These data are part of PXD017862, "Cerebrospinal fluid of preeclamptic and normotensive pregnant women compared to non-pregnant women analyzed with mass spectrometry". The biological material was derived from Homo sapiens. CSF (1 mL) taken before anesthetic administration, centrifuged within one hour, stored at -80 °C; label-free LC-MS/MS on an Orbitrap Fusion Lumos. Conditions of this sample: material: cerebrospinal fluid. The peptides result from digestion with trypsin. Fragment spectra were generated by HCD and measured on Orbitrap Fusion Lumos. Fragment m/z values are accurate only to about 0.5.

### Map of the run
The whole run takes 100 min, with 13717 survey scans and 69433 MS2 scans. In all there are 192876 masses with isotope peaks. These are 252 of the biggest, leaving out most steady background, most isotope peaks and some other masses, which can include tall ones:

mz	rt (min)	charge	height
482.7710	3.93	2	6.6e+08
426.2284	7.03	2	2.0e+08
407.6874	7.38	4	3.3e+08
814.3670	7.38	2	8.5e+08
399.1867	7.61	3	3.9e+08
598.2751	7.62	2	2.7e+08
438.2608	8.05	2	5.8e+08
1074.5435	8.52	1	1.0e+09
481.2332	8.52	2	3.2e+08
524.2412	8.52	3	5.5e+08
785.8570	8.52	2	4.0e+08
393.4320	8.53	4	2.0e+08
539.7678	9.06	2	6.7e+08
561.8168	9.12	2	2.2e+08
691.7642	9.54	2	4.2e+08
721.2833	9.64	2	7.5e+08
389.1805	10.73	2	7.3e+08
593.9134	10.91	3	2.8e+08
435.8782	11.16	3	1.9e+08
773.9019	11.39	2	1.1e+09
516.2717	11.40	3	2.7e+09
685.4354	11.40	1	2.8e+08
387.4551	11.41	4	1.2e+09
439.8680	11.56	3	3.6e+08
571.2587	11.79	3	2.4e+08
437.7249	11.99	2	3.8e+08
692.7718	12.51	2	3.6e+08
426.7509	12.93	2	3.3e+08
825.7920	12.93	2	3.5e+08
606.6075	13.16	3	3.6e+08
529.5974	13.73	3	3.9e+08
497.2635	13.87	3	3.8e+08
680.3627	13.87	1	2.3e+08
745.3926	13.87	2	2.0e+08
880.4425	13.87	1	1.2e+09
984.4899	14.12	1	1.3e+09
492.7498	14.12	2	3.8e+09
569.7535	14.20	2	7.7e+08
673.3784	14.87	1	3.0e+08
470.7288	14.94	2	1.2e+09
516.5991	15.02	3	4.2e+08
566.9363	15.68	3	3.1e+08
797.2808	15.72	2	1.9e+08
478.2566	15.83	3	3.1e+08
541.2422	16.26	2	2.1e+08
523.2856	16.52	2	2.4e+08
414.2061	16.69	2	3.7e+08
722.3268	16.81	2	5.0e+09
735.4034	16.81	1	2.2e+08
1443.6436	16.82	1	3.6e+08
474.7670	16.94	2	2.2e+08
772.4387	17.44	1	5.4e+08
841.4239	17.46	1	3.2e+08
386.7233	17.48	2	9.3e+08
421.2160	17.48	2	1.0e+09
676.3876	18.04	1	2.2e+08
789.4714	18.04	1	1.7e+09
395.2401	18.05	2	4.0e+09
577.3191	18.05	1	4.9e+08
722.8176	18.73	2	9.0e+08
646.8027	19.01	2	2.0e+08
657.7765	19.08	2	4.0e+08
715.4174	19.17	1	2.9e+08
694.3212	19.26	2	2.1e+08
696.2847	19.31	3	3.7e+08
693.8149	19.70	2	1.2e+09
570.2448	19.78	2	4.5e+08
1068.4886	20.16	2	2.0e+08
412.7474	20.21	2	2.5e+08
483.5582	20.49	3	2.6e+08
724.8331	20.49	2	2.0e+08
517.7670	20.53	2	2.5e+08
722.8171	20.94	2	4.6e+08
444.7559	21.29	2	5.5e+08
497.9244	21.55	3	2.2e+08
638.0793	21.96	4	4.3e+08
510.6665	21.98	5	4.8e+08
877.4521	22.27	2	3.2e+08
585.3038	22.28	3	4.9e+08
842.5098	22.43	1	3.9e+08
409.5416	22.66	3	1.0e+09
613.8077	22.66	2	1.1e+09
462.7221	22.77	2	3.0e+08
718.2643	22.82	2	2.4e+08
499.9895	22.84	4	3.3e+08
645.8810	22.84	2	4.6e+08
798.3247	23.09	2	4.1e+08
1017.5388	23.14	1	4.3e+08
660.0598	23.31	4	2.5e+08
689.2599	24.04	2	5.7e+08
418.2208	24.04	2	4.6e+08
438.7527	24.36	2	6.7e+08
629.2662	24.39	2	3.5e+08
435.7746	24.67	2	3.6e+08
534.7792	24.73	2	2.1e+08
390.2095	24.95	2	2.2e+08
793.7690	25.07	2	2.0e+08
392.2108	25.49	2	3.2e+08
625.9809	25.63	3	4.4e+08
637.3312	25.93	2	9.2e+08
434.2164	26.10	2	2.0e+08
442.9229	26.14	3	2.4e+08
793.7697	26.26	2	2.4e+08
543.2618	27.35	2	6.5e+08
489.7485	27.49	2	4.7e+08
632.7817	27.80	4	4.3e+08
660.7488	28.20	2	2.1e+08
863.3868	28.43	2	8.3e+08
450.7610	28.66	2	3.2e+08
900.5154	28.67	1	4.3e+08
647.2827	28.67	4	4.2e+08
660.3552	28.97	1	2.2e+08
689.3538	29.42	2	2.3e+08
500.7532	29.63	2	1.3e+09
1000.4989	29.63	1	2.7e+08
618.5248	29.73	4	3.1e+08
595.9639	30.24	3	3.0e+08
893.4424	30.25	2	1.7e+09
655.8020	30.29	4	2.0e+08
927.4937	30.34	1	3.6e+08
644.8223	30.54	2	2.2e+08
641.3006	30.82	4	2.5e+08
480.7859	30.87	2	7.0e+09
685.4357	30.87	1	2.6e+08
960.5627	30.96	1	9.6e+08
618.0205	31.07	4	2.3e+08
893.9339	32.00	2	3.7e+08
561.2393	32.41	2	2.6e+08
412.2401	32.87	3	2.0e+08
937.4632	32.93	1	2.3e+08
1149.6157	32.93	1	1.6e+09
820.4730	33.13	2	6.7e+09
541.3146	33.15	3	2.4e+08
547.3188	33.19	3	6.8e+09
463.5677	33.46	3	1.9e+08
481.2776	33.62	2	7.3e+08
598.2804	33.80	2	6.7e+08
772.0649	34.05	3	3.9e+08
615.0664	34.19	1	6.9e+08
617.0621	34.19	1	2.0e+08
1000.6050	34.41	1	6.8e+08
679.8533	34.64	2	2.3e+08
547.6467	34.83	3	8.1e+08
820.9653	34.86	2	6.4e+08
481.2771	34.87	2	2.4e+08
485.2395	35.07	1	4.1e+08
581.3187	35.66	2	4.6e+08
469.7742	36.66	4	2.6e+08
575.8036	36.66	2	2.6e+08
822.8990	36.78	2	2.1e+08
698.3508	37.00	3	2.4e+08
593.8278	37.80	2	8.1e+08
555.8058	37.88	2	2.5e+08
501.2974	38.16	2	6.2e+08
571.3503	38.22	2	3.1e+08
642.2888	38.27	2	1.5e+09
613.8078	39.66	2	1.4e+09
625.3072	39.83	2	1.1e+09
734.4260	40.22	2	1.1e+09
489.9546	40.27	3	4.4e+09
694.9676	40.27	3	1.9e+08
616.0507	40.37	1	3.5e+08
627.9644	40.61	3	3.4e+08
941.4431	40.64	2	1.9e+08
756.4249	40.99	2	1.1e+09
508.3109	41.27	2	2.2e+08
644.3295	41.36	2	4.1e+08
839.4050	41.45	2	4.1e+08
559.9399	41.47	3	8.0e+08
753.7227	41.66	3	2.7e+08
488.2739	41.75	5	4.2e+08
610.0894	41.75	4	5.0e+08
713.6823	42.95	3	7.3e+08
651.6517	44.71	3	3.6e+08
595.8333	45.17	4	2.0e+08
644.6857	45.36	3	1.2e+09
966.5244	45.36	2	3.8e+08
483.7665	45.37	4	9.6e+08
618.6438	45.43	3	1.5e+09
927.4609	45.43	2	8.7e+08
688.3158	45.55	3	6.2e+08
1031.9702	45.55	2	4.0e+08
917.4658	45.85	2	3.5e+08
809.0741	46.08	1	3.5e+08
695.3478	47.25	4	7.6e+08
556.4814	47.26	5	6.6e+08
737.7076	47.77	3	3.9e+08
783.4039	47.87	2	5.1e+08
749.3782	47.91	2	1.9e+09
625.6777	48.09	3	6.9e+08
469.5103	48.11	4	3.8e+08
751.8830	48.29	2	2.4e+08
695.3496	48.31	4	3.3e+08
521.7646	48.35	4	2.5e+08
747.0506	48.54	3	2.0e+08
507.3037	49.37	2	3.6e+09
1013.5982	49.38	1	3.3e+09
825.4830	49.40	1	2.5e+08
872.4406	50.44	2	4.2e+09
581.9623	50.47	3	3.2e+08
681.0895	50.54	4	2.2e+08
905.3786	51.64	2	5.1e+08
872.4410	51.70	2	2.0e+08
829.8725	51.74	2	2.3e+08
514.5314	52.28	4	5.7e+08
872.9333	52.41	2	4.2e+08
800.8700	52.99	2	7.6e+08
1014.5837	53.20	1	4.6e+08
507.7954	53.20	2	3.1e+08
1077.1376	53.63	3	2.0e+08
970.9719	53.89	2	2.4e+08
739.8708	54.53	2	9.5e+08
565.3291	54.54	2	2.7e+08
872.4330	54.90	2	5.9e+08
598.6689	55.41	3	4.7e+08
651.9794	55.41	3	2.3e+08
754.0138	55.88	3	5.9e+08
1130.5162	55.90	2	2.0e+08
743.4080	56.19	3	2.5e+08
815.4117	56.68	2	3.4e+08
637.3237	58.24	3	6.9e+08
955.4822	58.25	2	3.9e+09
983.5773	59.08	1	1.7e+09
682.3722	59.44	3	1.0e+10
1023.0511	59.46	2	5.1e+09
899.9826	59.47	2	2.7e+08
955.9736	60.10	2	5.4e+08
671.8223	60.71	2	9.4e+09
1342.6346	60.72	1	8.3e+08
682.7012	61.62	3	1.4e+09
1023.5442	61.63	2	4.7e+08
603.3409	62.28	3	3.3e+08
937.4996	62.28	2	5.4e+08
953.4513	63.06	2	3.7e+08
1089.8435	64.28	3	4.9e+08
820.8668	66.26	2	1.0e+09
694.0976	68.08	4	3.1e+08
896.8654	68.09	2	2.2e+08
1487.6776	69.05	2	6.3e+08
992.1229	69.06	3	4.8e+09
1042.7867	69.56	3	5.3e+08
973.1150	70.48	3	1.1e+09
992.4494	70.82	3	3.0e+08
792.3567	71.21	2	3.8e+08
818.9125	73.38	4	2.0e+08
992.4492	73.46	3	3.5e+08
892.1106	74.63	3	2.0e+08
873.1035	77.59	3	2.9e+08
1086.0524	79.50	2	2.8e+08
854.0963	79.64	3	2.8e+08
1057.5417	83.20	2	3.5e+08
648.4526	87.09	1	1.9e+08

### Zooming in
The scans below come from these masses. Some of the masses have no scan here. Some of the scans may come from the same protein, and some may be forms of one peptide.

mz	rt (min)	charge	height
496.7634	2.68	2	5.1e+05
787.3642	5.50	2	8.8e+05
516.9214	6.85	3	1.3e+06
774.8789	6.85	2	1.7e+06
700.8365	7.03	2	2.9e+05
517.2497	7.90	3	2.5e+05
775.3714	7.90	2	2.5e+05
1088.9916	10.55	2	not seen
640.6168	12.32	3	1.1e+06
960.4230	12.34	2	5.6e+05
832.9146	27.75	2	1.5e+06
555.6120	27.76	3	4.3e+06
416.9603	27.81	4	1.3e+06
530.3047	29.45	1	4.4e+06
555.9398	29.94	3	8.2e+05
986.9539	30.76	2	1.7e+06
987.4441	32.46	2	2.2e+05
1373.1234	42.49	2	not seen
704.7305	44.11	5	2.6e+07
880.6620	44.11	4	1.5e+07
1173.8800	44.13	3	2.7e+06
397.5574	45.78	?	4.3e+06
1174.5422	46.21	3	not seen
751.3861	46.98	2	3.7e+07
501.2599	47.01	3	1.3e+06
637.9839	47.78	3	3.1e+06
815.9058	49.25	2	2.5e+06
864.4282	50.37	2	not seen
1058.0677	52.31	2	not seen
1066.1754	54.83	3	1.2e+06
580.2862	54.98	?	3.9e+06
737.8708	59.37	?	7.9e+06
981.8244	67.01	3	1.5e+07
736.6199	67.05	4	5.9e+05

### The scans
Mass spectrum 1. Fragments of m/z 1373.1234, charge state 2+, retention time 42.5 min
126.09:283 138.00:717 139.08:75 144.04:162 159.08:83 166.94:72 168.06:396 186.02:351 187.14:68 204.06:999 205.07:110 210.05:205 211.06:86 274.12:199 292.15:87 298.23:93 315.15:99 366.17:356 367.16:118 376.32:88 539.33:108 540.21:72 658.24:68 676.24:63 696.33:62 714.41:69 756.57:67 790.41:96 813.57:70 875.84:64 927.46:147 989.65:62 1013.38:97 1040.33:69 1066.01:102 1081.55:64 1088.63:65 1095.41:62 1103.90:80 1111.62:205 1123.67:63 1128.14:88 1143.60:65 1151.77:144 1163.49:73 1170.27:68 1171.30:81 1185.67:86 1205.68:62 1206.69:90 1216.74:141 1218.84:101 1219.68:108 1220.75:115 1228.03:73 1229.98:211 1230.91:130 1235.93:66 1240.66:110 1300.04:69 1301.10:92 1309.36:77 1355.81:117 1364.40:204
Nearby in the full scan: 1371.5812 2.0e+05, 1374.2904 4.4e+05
Peptide call: WQEGNVFSCSVMHEALHNHYTQK
How sure: very strong, 99%
Explained peaks:
mz,ion
1111.62,y9
1364.40,parent-H2O(2+)
927.46,y7
1151.77,y20(2+)
1240.66,y10
1219.68,b11-H2O
539.33,y4
1066.01,y18(2+)
315.15,b2
790.41,y6
298.23,b2-NH3
376.32,y3
1185.67,b20(2+)
714.41,b6
1040.33,y8
658.24,y5-H2O
676.24,y5
696.33,b6-H2O

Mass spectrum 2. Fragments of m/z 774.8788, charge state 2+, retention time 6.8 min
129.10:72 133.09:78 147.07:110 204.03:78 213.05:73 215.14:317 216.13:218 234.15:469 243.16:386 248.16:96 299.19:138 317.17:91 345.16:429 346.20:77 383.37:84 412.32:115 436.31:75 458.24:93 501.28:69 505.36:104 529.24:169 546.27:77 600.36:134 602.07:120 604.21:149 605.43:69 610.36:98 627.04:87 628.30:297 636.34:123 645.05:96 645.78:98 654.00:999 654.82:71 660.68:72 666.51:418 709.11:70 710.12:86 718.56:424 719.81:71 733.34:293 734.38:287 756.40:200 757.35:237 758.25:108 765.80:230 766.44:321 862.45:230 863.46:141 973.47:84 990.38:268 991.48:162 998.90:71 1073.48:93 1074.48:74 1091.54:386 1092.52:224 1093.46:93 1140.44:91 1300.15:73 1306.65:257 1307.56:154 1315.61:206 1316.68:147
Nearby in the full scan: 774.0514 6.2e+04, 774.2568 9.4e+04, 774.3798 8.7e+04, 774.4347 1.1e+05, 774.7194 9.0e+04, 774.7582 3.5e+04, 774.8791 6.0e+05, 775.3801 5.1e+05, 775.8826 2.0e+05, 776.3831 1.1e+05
Peptide call: IESQTQEEVRDSK
How sure: very strong, 99%
Explained peaks:
mz,ion
654.00,y11(2+)
234.15,y2
718.56,y12(2+)
243.16,b2
1091.54,y9
215.14,a2
733.34,y6
990.38,y8
1306.65,y11
862.45,y7
765.80,parent-H2O(2+)
1092.52,y9 M+1
1315.61,b11
991.48,y8 M+1
1307.56,y11 M+1
604.21,y5
1316.68,b11 M+1
863.46,y7 M+1
147.07,y1
505.36,y4
610.36,y10(2+)
458.24,b4
1073.48,y9-H2O
973.47,y8-NH3
546.27,y9(2+)
129.10,y1-H2O

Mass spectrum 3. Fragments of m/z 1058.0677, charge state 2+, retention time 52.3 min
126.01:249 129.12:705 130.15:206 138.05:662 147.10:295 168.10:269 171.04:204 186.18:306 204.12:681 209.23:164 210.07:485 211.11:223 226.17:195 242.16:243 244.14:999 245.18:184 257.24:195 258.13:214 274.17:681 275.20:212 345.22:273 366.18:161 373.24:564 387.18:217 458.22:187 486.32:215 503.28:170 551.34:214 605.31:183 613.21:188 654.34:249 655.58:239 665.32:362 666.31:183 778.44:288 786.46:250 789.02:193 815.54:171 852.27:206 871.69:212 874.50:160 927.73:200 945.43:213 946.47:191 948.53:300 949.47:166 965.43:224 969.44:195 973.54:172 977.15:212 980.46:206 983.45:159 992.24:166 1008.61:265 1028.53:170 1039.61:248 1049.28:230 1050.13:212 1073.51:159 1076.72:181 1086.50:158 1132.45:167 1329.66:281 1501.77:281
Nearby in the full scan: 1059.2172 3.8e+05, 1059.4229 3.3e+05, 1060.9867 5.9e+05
Peptide call: AVCVLKGDGPVQGIINFEQK
How sure: very strong, 99%
Explained peaks:
mz,ion
129.12,y1-H2O
274.17,b3
373.24,b4
665.32,y5
948.53,y8
147.10,y1
778.44,y6
1329.66,y12
1501.77,y14
345.22,a4
786.46,b8
654.34,b7-NH3
1039.61,b11
1049.28,parent-H2O(2+)
387.18,y3-NH3
486.32,b5
551.34,y4
258.13,y2-NH3
275.20,y2
171.04,b2
257.24,y2-H2O
458.22,a5
666.31,y5 M+1
1076.72,y9
815.54,y15(2+) or a9
949.47,y8 M+1
874.50,y7-NH3

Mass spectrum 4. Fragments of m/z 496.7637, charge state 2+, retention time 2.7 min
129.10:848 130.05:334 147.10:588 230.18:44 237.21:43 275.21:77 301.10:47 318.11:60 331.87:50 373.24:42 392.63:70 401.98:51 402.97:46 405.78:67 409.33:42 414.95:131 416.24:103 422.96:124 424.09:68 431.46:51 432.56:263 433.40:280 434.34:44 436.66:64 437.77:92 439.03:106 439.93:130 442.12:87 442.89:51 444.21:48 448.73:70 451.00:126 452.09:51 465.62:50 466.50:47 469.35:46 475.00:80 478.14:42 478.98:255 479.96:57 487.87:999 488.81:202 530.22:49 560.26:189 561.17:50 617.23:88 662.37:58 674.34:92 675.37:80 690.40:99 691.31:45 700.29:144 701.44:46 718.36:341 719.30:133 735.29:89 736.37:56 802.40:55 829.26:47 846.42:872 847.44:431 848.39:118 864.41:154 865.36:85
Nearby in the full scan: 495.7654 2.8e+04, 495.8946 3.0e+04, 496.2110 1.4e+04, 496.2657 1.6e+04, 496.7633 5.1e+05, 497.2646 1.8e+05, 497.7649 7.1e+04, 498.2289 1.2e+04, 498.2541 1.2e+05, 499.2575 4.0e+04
Peptide call: C(+57.02)R(+0.98)LEGTKK
How sure: weak, 60%
Explained peaks:
mz,ion
487.87,parent-H2O(2+)
846.42,b7
129.10,y1-H2O
147.10,y1
847.44,b7 M+1
718.36,b6
433.40,y4
560.26,b4
700.29,b6-H2O
719.30,b6 M+1
416.24,y4-NH3
617.23,b5
675.37,y6
275.21,y2
318.11,b2
561.17,b4 M+1
301.10,b2-NH3
434.34,y4 M+1

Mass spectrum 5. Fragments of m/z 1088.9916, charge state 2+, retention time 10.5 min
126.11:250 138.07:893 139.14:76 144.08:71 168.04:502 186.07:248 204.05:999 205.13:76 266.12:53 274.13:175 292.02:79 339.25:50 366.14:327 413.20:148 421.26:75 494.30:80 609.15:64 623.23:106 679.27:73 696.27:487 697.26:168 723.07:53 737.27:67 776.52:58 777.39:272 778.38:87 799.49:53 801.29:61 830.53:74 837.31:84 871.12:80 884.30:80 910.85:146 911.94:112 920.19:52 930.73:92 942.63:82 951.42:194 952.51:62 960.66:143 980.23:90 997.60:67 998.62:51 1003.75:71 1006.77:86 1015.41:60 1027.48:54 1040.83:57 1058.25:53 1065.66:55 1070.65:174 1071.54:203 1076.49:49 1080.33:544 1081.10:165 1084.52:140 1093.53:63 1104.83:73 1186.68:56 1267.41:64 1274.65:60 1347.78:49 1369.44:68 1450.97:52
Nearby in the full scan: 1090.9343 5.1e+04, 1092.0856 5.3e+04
Peptide call: EKVHENENIGTTEPGEHQE
How sure: very strong, 99%
Explained peaks:
mz,ion
1080.33,parent-H2O(2+)
696.27,y6
951.42,b17(2+) or y17-H2O(2+)
697.26,y6 M+1
413.20,y3
910.85,y16(2+)
960.66,y17(2+)
1084.52,y10
623.23,b5
980.23,b8
494.30,b4
679.27,y6-NH3
737.27,b6
1093.53,b9
1027.48,y9
339.25,b3-H2O
1076.49,b9-NH3

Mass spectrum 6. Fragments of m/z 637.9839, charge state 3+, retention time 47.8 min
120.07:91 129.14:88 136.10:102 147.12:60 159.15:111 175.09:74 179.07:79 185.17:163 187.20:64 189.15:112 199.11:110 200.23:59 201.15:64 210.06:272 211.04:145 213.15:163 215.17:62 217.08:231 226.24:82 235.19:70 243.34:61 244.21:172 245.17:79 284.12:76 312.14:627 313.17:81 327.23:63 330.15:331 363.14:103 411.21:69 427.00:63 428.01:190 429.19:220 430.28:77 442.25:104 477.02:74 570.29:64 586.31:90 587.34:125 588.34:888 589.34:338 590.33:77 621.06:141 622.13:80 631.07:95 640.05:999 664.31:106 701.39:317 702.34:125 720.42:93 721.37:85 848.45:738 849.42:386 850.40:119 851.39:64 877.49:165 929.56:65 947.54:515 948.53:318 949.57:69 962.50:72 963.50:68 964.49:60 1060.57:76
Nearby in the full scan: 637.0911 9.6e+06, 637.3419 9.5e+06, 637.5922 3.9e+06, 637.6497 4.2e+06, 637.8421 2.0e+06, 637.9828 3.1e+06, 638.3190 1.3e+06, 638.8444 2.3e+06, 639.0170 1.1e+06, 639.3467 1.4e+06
Peptide call: no peptide assigned

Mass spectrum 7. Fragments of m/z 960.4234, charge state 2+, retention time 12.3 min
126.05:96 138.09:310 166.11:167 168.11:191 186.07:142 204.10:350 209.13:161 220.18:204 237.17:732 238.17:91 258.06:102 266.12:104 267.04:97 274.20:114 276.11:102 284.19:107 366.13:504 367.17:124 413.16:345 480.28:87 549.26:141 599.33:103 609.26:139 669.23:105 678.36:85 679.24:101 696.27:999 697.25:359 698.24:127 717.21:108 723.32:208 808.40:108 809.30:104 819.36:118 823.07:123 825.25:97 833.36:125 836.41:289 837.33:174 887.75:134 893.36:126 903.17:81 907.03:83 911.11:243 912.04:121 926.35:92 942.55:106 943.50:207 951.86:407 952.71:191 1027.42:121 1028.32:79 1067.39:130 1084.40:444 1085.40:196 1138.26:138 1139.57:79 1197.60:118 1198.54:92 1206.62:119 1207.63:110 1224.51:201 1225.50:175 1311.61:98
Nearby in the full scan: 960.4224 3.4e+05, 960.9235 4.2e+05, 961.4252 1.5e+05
Compared with scan 5, this peptide measures about 257.14 Da lighter. The peaks in common include scan 5's y3, y6, y9, y10 and y16(2+). Moved by the same mass: that scan's b4 to 237.17 (b2 here), b5 to 366.13 (b3 here), b6 to 480.28 (b4 here), b8 to 723.32 (b6 here), b9 to 836.41 (b7 here).
Peptide call: VHENENIGTTEPGEHQE
How sure: very strong, 99%
Explained peaks:
mz,ion
696.27,y6
237.17,b2
366.13,b3
1084.40,y10
951.86,parent-H2O(2+)
697.25,y6 M+1
413.16,y3
836.41,b7
911.11,y16(2+)
723.32,b6
1224.51,b11
1085.40,y10 M+1
1225.50,b11 M+1
837.33,b7 M+1
209.13,a2
609.26,b5
893.36,b8
367.17,b3 M+1
1027.42,y9
1197.60,y11
819.36,b7-NH3
808.40,a7
599.33,y5 or y11(2+)
276.11,y2
258.06,y2-H2O
679.24,y6-NH3
1311.61,y12
825.25,y7
1198.54,y11 M+1
926.35,y8
480.28,b4
1028.32,y9 M+1

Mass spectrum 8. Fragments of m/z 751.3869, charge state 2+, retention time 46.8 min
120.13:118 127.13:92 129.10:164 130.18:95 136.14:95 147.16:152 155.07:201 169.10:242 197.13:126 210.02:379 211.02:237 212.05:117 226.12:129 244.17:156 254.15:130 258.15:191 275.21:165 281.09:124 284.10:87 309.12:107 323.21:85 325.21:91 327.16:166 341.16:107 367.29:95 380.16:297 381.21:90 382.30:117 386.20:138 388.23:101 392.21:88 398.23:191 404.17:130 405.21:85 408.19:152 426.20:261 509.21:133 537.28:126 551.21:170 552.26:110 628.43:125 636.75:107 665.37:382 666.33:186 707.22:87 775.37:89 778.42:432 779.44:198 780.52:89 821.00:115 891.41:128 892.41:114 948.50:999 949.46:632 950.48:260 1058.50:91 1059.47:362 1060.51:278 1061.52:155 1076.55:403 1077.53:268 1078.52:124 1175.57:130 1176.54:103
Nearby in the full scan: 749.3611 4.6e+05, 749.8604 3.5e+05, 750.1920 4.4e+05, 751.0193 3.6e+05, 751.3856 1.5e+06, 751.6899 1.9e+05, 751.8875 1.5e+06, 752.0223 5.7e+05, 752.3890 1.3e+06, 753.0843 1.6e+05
Compared with scan 3, this peptide measures about 613.36 Da lighter. Recurring here: that scan's y1, y2, y4, y5, y6, y8 and y9. Moved by the same mass: that scan's b11 to 426.20 (b5 here).
Peptide call: GDGPVQGIINFEQK
How sure: very strong, 99%
Explained peaks:
mz,ion
948.50,y8
949.46,y8 M+1
778.42,y6
1076.55,y9
665.37,y5
1077.53,y9 M+1
426.20,b5
155.07,b2-H2O
779.44,y6 M+1
258.15,y2-NH3
398.23,a5
666.33,y5 M+1
551.21,y4
327.16,b4
275.21,y2
129.10,y1-H2O
147.16,y1
408.19,b5-H2O
386.20,y3-H2O
1175.57,y10
404.17,y3
891.41,y7
537.28,b6-NH3
120.13,Imm-F
309.12,b4-H2O
1176.54,y10 M+1

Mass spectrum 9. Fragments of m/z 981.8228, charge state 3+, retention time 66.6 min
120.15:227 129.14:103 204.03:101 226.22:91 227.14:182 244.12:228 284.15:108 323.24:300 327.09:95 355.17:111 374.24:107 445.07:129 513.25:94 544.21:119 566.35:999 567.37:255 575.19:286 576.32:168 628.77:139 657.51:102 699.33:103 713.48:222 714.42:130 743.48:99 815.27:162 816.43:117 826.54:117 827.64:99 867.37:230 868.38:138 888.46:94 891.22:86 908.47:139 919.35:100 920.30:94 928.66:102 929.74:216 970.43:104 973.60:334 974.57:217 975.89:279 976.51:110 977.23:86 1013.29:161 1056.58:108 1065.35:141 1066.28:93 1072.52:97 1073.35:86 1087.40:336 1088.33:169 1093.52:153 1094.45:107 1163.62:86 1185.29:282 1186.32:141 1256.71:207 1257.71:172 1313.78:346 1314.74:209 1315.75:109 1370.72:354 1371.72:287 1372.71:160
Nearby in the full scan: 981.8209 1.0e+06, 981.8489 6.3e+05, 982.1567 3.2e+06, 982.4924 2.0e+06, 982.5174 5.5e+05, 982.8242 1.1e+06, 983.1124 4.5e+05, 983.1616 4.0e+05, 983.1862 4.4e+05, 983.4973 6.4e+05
Peptide call: YGPPC(+57.02)PSC(+57.02)PAPEFLGGPSVFLFPPKPK
How sure: very strong, 99%
Explained peaks:
mz,ion
566.35,y5
1370.72,y13
1313.78,y12
1087.40,b10
973.60,y8
1371.72,y13 M+1
575.19,b5
1185.29,y22(2+)
975.89,parent-H2O(3+)
567.37,y5 M+1
244.12,y2
120.15,Imm-F
713.48,y6
974.57,y8 M+1
1314.74,y12 M+1
1256.71,y11
227.14,y2-NH3
1257.71,y11 M+1
1088.33,b10 M+1
1013.29,y19(2+)
1093.52,y20(2+)
714.42,y6 M+1
826.54,y7
355.17,y3-NH3
657.51,y12(2+) or b12(2+)
919.35,b8
1072.52,y9

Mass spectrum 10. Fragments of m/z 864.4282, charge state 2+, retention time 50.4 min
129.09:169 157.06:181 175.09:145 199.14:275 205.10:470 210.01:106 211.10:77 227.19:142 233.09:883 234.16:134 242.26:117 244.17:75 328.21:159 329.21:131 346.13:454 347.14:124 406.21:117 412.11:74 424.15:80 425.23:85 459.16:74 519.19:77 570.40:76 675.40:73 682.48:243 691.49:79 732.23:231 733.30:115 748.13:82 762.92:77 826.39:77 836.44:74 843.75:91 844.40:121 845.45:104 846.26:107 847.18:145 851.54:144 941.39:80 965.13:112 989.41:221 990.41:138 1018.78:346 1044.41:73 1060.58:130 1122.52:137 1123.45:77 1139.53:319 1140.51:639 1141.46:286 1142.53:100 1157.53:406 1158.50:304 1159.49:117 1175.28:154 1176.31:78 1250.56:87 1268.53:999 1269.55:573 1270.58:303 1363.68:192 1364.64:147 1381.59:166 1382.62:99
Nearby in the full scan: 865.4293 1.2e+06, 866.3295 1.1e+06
Peptide call: not identified

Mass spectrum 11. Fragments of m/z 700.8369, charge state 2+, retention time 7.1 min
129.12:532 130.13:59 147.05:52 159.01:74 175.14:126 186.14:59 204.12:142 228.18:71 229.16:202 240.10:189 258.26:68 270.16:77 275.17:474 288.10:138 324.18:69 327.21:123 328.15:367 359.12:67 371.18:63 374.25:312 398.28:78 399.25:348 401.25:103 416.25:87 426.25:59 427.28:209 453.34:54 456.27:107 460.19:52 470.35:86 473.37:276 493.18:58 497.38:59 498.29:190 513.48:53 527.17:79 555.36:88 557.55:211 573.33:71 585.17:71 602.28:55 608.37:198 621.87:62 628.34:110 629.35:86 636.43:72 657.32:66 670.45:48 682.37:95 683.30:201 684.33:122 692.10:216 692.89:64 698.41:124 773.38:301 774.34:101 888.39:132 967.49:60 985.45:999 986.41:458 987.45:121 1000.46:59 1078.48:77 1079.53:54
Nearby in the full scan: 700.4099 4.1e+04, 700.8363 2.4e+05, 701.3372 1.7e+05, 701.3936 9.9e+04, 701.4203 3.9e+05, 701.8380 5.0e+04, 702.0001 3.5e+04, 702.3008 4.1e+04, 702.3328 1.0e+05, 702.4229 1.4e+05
Peptide call: TGEKPN(+0.98)GSVEPER
How sure: very strong, 98%
Explained peaks:
mz,ion
985.45,y9
986.41,y9 M+1
399.25,b4-NH3
773.38,y7
692.10,parent-H2O(2+)
557.55,y10(2+)
288.10,b3
888.39,y8
175.14,y1
698.41,y6-H2O
628.34,b6
401.25,y3
774.34,y7 M+1
416.25,b4
629.35,y5
398.28,b4-H2O
270.16,b3-H2O
159.01,b2
657.32,a7
621.87,y11(2+)
967.49,y9-H2O
1000.46,b10
493.18,y9(2+)

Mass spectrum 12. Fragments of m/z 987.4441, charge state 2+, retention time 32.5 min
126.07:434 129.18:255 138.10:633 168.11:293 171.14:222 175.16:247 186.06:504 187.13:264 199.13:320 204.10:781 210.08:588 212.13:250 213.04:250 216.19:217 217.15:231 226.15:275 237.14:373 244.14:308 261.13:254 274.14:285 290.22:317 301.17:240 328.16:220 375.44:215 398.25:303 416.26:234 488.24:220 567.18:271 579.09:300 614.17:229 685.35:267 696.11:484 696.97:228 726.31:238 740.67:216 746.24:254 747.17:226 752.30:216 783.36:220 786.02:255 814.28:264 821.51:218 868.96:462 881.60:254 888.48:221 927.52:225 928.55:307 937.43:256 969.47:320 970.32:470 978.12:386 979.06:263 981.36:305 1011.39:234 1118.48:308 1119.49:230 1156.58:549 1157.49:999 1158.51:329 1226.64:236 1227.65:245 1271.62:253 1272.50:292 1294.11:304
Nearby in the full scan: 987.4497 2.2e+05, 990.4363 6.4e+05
Peptide call: GGETAQSADPQWEQ(+0.98)LNNK
How sure: moderate, 70%
Also possible: GGETAQ(+0.98)SADPQWEQLNNK (very weak, 10%); GGETAQSADPQ(+0.98)WEQLNNK (very weak, 5%)
Explained peaks under the best match:
mz,ion
1157.49,y9
978.12,parent-H2O(2+)
1158.51,y9 M+1
244.14,b3
398.25,b5-H2O
579.09,y9(2+)
1272.50,y10
226.15,b3-H2O
685.35,b8-NH3
129.18,y1-H2O
261.13,y2
746.24,y6
416.26,b5
614.17,b7-NH3
488.24,y4
216.19,a3

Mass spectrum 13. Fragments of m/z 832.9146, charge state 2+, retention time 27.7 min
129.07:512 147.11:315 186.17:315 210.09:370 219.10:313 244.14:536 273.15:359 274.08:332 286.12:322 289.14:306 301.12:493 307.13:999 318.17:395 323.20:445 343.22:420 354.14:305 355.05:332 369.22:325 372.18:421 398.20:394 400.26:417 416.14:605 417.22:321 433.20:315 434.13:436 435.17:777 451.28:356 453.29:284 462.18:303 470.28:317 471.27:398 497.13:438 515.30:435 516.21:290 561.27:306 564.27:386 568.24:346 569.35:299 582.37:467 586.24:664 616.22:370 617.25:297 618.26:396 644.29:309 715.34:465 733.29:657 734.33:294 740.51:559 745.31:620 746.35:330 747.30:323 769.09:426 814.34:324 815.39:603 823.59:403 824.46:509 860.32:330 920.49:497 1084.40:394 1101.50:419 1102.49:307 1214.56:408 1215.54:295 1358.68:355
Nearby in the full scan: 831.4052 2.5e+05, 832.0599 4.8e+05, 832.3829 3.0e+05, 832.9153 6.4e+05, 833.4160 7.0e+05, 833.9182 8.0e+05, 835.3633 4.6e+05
Peptide call: KGHQLQLDYFGAC(+57.02)K
How sure: very strong, 99%
Explained peaks:
mz,ion
307.13,y2
435.17,y4
745.31,y6
740.51,y12(2+)
129.07,y1-H2O
920.49,b8
582.37,y5
323.20,b3
769.09,y13(2+)
1101.50,y9
1214.56,y10
564.27,b5
451.28,b4
1358.68,b12
860.32,y7
746.35,y6 M+1
186.17,b2
433.20,b4-H2O
147.11,y1
1102.49,y9 M+1
289.14,y2-H2O
1215.54,y10 M+1

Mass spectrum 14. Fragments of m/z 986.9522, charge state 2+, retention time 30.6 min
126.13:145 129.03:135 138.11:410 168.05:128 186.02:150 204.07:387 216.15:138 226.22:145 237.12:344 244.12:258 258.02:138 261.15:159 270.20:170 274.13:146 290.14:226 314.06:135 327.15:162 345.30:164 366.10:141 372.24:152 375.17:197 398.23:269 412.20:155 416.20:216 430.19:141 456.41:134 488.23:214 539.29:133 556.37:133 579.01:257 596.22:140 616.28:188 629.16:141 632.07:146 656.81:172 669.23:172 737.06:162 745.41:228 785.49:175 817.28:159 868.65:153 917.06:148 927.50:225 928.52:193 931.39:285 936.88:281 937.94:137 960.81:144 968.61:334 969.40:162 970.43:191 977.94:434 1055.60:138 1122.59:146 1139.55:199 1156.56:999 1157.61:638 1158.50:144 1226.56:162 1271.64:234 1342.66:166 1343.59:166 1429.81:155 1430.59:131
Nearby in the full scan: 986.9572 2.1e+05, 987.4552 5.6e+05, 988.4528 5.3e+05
Peptide call: GGETAQSADPQWEQLNNK
How sure: very strong, 99%
Explained peaks:
mz,ion
1156.56,y9
1157.61,y9 M+1
977.94,parent-H2O(2+)
931.39,y7
398.23,b5-H2O
244.12,b3
579.01,y9(2+)
1271.64,y10
745.41,y6
416.20,b5
488.23,y4
1139.55,y9-NH3
375.17,y3
616.28,y5
1343.59,y11 M+1
1342.66,y11
327.15,b4-H2O
817.28,b9
261.15,y2
1429.81,y12
216.15,a3
129.03,y1-H2O

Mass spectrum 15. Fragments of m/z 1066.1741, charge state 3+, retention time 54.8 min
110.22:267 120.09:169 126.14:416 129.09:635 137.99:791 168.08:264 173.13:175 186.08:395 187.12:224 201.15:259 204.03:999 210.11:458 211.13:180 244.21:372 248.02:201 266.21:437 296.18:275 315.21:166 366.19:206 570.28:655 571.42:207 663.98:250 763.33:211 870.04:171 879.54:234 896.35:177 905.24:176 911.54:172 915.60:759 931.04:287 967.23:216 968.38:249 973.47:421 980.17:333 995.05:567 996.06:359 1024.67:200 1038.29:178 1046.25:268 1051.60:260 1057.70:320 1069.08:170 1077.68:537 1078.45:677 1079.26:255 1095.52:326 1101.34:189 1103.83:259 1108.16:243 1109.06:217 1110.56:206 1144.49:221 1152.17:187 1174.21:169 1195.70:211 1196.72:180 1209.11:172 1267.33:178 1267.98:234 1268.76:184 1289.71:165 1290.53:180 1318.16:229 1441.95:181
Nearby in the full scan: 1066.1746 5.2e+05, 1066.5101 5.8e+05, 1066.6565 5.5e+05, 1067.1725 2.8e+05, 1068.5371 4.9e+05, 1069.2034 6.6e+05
Peptide call: VTISC(+57.02)TGSSSNIGAGYDVHWYQ(+0.98)QLPGTAPK as its M+1 isotope
How sure: strong, 85%
Explained peaks:
mz,ion
570.28,y6
129.09,y1-H2O
995.05,y18(2+)
244.21,y2
931.04,y16(2+)
296.18,b3-H2O
110.22,Imm-H
1051.60,y19(2+)
201.15,b2
663.98,y18(3+)
1267.98,y24(2+)
1318.16,y25(2+)
1195.70,y22(2+)
571.42,y6 M+1
1152.17,y21(2+)
1441.95,y27(2+)
173.13,a2
315.21,y3
1289.71,y11

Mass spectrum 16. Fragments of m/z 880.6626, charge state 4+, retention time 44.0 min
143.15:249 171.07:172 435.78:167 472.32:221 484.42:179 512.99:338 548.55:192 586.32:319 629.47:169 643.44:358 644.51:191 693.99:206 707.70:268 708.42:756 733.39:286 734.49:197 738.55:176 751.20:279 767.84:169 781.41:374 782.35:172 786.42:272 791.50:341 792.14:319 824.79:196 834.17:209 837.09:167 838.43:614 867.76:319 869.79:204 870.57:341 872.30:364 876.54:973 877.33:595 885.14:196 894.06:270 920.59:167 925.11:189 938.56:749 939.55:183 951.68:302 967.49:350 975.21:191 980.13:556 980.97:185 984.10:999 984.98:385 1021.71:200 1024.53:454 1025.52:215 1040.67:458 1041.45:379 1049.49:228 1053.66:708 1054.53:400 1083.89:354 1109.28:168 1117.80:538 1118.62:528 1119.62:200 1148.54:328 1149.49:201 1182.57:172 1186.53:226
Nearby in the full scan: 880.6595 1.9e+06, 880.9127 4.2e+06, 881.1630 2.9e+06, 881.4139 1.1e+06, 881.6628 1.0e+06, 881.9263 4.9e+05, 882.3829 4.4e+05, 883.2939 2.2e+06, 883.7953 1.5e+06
Peptide call: GLTEGLHGFHVHEFGDNTAGC(+57.02)TSAGPHFNPLSR
How sure: very strong, 99%
Explained peaks:
mz,ion
984.10,y27(3+)
876.54,parent-H2O(4+)
708.42,b7
1053.66,y20(2+)
980.13,y19(2+)
1040.67,y29(3+)
1024.53,y9
781.41,b14(2+)
643.44,b12(2+)
1083.89,y30(3+)
967.49,y8
870.57,y7
791.50,y22(3+)
512.99,y9(2+)
1148.54,b11
586.32,y5
867.76,b16(2+)
951.68,y18(2+)
733.39,y6
786.42,y15(2+)
894.06,y17(2+)
143.15,a2
1049.49,b10
1186.53,y22(2+)
472.32,y4
1025.52,y9 M+1
1149.49,b11 M+1
1021.71,y28(3+)
885.14,y17-H2O(2+)
548.55,y10(2+)
975.21,b18(2+)
484.42,y8(2+)
1182.57,y11
171.07,b2
435.78,y7(2+)
837.09,y16(2+)

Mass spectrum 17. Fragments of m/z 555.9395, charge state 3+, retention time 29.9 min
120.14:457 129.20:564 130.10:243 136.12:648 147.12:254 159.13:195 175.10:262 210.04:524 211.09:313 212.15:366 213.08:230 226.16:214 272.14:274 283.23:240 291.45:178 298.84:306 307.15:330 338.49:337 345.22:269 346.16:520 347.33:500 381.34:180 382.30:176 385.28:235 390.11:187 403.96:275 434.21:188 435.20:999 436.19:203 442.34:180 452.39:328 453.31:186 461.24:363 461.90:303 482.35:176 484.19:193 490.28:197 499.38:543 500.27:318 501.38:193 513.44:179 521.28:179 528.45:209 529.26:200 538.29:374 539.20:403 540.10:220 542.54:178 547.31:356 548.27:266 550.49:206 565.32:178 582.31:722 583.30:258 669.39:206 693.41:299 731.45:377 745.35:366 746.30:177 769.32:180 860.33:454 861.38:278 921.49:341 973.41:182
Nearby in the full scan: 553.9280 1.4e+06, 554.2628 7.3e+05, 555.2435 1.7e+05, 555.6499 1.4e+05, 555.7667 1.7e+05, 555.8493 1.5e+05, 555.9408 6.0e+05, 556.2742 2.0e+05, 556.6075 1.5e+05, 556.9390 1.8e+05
Relative to scan 13, this peptide measures about 0.98 Da heavier. Recurring here: scan 13's y1, y2, y4, y5, y6, y7 and y13(2+).
Peptide call: KGHQ(+0.98)LQLDYFGAC(+57.02)K
How sure: strong, 85%
Also possible: KGHQLQ(+0.98)LDYFGAC(+57.02)K (very weak, 10%)
Explained peaks under the best match:
mz,ion
435.20,y4
582.31,y5
136.12,Imm-Y
129.20,y1-H2O
120.14,Imm-F
860.33,y7
745.35,y6
461.24,b8(2+)
547.31,b5-H2O
921.49,b8
307.15,y2
452.39,b8-H2O(2+) or b4
693.41,b6
861.38,y7 M+1
403.96,b7(2+)
583.30,y5 M+1
147.12,y1
283.23,b5(2+)
436.19,y4 M+1
434.21,b4-H2O
973.41,y8
769.32,y13(2+)
513.44,y13(3+)
565.32,b5
746.30,y6 M+1

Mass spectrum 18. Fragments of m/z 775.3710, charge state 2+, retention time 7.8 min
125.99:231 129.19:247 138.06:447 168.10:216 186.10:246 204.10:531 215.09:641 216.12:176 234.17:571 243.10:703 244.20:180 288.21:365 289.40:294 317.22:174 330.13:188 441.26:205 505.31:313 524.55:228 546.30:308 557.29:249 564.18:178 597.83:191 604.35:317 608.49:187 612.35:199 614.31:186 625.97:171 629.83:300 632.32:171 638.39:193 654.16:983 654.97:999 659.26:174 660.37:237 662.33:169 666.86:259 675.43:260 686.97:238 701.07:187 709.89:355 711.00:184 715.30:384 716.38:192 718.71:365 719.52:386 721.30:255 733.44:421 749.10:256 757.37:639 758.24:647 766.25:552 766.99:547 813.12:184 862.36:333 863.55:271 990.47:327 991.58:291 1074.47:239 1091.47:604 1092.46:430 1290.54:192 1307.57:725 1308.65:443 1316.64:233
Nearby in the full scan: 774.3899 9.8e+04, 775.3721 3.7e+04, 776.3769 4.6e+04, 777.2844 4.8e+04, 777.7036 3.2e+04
Compared with scan 2, this peptide measures about 0.98 Da heavier. Recurring here: scan 2's y5, y6, y7, y8, y9, y9(2+), y11(2+) and y12(2+).
Peptide call: IESQ(+0.98)TQEEVRDSK
How sure: strong, 95%
Explained peaks:
mz,ion
654.16,y11(2+)
1307.57,y11
243.10,b2
215.09,a2
1091.47,y9
234.17,y2
766.25,parent-H2O(2+)
1308.65,y11 M+1
1092.46,y9 M+1
733.44,y6
718.71,y12(2+)
862.36,y7
990.47,y8
604.35,y5
505.31,y4
546.30,y9(2+)
129.19,y1-H2O
1074.47,y9-NH3
1316.64,b11
441.26,b4-H2O
1290.54,y11-NH3
330.13,b3

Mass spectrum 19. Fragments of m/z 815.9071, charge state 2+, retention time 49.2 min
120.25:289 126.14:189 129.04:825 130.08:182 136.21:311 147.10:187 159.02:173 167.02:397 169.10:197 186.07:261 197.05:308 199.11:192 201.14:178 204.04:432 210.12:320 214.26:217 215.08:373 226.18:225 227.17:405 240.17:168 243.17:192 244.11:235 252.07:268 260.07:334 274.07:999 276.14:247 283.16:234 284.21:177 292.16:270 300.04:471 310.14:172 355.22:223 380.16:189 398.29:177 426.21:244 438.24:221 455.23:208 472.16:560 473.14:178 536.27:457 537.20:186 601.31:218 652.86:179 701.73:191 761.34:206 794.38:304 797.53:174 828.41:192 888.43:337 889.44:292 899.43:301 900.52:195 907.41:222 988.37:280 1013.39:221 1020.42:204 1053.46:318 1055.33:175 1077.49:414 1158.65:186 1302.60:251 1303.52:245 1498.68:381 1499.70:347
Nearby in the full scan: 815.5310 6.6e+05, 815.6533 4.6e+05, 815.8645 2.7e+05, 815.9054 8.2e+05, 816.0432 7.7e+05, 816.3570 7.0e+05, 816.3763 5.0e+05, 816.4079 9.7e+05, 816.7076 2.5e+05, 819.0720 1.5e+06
Relative to scan 8, this peptide measures about 129.04 Da heavier. The peaks in common include that scan's b5. Shifted by that mass: scan 8's y1 to 276.14 (y2 here), y5 to 794.38 (y6 here), y6 to 907.41 (y7 here), y7 to 1020.42 (y8 here), y8 to 1077.49 (y9 here).
Peptide call: GDGPVQGIINFEQKE
How sure: strong, 90%
Explained peaks:
mz,ion
536.27,b6-H2O
1077.49,y9
794.38,y6
120.25,Imm-F
276.14,y2
426.21,b5
907.41,y7
1020.42,y8
701.73,y12(2+)
652.86,y11(2+)
398.29,a5

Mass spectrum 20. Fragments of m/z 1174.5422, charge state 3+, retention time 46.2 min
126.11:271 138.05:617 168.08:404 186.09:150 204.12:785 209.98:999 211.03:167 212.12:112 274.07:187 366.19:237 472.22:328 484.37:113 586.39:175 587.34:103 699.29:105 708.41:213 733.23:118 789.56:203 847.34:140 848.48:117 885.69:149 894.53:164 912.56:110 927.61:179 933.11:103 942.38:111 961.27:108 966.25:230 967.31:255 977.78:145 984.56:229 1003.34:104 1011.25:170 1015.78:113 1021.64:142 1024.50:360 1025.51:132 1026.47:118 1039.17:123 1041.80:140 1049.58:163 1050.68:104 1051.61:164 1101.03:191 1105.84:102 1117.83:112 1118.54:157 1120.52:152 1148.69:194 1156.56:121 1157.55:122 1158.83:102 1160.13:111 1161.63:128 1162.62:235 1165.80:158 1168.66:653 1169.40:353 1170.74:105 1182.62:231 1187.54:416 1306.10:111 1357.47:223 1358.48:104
Peptide call: GLTEGLHGFHVHEFGDN(+0.98)TAGC(+57.02)TSAGPHFNPLSR as its M+1 isotope
How sure: weak, 55%
Explained peaks:
mz,ion
1024.50,y9
472.22,y4
1182.62,y11
708.41,b7
1148.69,b11
586.39,y5
1011.25,b19(2+)
894.53,y17(2+) or b9-H2O
1049.58,b10
1118.54,y21(2+)
1025.51,y9 M+1
484.37,y8(2+)
912.56,b9
1050.68,b10 M+1

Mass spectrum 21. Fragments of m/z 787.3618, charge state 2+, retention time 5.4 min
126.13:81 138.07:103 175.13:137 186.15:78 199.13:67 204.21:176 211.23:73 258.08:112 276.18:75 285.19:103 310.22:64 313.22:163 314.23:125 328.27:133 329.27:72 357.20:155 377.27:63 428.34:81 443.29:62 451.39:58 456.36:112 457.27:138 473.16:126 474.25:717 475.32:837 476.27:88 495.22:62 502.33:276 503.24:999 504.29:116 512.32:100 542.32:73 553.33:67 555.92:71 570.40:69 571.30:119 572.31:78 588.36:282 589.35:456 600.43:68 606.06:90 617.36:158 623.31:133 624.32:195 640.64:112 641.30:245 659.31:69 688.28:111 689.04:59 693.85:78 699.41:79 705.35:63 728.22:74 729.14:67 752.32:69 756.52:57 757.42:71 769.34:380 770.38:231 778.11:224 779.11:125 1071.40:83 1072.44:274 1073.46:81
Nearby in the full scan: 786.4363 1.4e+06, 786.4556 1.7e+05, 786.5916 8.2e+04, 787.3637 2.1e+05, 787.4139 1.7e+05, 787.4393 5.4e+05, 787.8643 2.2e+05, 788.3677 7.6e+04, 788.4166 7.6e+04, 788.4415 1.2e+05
Peptide call: ARAEAQ(+0.98)EAEDQQAR
How sure: weak, 45%
Also possible: ARAEAQEAEDQ(+0.98)QAR (very weak, 10%)
Explained peaks under the best match:
mz,ion
502.33,y4
1072.44,b10
617.36,y5
357.20,y3-NH3
175.13,y1
1073.46,b10 M+1
428.34,b4
728.22,y6-H2O
211.23,b2-NH3
757.42,b7

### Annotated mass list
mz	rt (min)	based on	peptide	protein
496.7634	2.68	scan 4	C(+57.02)R(+0.98)LEGTKK (uncertain)	SPARCL1, if the peptide is right
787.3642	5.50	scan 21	ARAEAQ(+0.98)EAEDQQAR (only a guess)	PCSK1N, if the peptide is right
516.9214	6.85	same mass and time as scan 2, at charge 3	IESQTQEEVRDSK	SCG2
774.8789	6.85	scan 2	IESQTQEEVRDSK	SCG2
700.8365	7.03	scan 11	TGEKPN(+0.98)GSVEPER	SCG2
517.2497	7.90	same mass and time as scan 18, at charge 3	IESQ(+0.98)TQEEVRDSK	SCG2
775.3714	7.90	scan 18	IESQ(+0.98)TQEEVRDSK	SCG2
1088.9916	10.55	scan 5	EKVHENENIGTTEPGEHQE	SPARCL1
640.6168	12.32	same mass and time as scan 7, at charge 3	VHENENIGTTEPGEHQE	SPARCL1
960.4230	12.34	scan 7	VHENENIGTTEPGEHQE	SPARCL1
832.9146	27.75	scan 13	KGHQLQLDYFGAC(+57.02)K	SPARCL1
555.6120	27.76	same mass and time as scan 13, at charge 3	KGHQLQLDYFGAC(+57.02)K	SPARCL1
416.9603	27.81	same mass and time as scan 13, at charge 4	KGHQLQLDYFGAC(+57.02)K	SPARCL1
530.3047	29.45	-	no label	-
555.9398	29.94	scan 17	KGHQ(+0.98)LQLDYFGAC(+57.02)K (site uncertain)	SPARCL1
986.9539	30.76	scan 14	GGETAQSADPQWEQLNNK	SERPIND1
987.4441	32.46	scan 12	GGETAQSADPQWEQ(+0.98)LNNK (site uncertain)	SERPIND1
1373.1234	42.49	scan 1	WQEGNVFSCSVMHEALHNHYTQK	IGHG4
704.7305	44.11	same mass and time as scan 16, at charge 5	GLTEGLHGFHVHEFGDNTAGC(+57.02)TSAGPHFNPLSR	SOD1
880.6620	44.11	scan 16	GLTEGLHGFHVHEFGDNTAGC(+57.02)TSAGPHFNPLSR	SOD1
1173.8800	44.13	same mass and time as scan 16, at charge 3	GLTEGLHGFHVHEFGDNTAGC(+57.02)TSAGPHFNPLSR	SOD1
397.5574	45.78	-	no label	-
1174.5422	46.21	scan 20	GLTEGLHGFHVHEFGDN(+0.98)TAGC(+57.02)TSAGPHFNPLSR as its M+1 isotope (uncertain)	SOD1, if the peptide is right
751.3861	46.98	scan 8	GDGPVQGIINFEQK	SOD1
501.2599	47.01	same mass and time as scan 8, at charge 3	GDGPVQGIINFEQK	SOD1
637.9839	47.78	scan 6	no label	-
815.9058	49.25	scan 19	GDGPVQGIINFEQKE	SOD1
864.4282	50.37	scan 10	no label	-
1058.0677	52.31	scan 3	AVCVLKGDGPVQGIINFEQK	SOD1
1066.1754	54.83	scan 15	VTISC(+57.02)TGSSSNIGAGYDVHWYQ(+0.98)QLPGTAPK as its M+1 isotope	IGLV1-40
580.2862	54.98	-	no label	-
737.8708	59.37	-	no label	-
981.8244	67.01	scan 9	YGPPC(+57.02)PSC(+57.02)PAPEFLGGPSVFLFPPKPK	IGHG4
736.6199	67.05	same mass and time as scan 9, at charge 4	YGPPC(+57.02)PSC(+57.02)PAPEFLGGPSVFLFPPKPK	IGHG4

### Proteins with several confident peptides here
- Scans 1 and 9: 2 peptides of Immunoglobulin heavy constant gamma 4 (IGHG4, P01861). These scans cover residues 102-128 and 297-319 of its 396 residues.
- Scans 2, 11 and 18: 2 peptides of Secretogranin-2 (SCG2, P13521). These scans cover residues 257-269 and 371-383 of its 617 residues.
- Scans 3, 8, 16 and 19: 4 peptides of Superoxide dismutase [Cu-Zn] (SOD1, P00441). These scans cover residues 5-25 and 38-70 of its 154 residues. Scan 20 may belong here too.
- Scans 5, 7, 13 and 17: 3 peptides of SPARC-like protein 1 (SPARCL1, Q14515). These scans cover residues 388-406 and 497-510 of its 664 residues. Scan 4 may belong here too.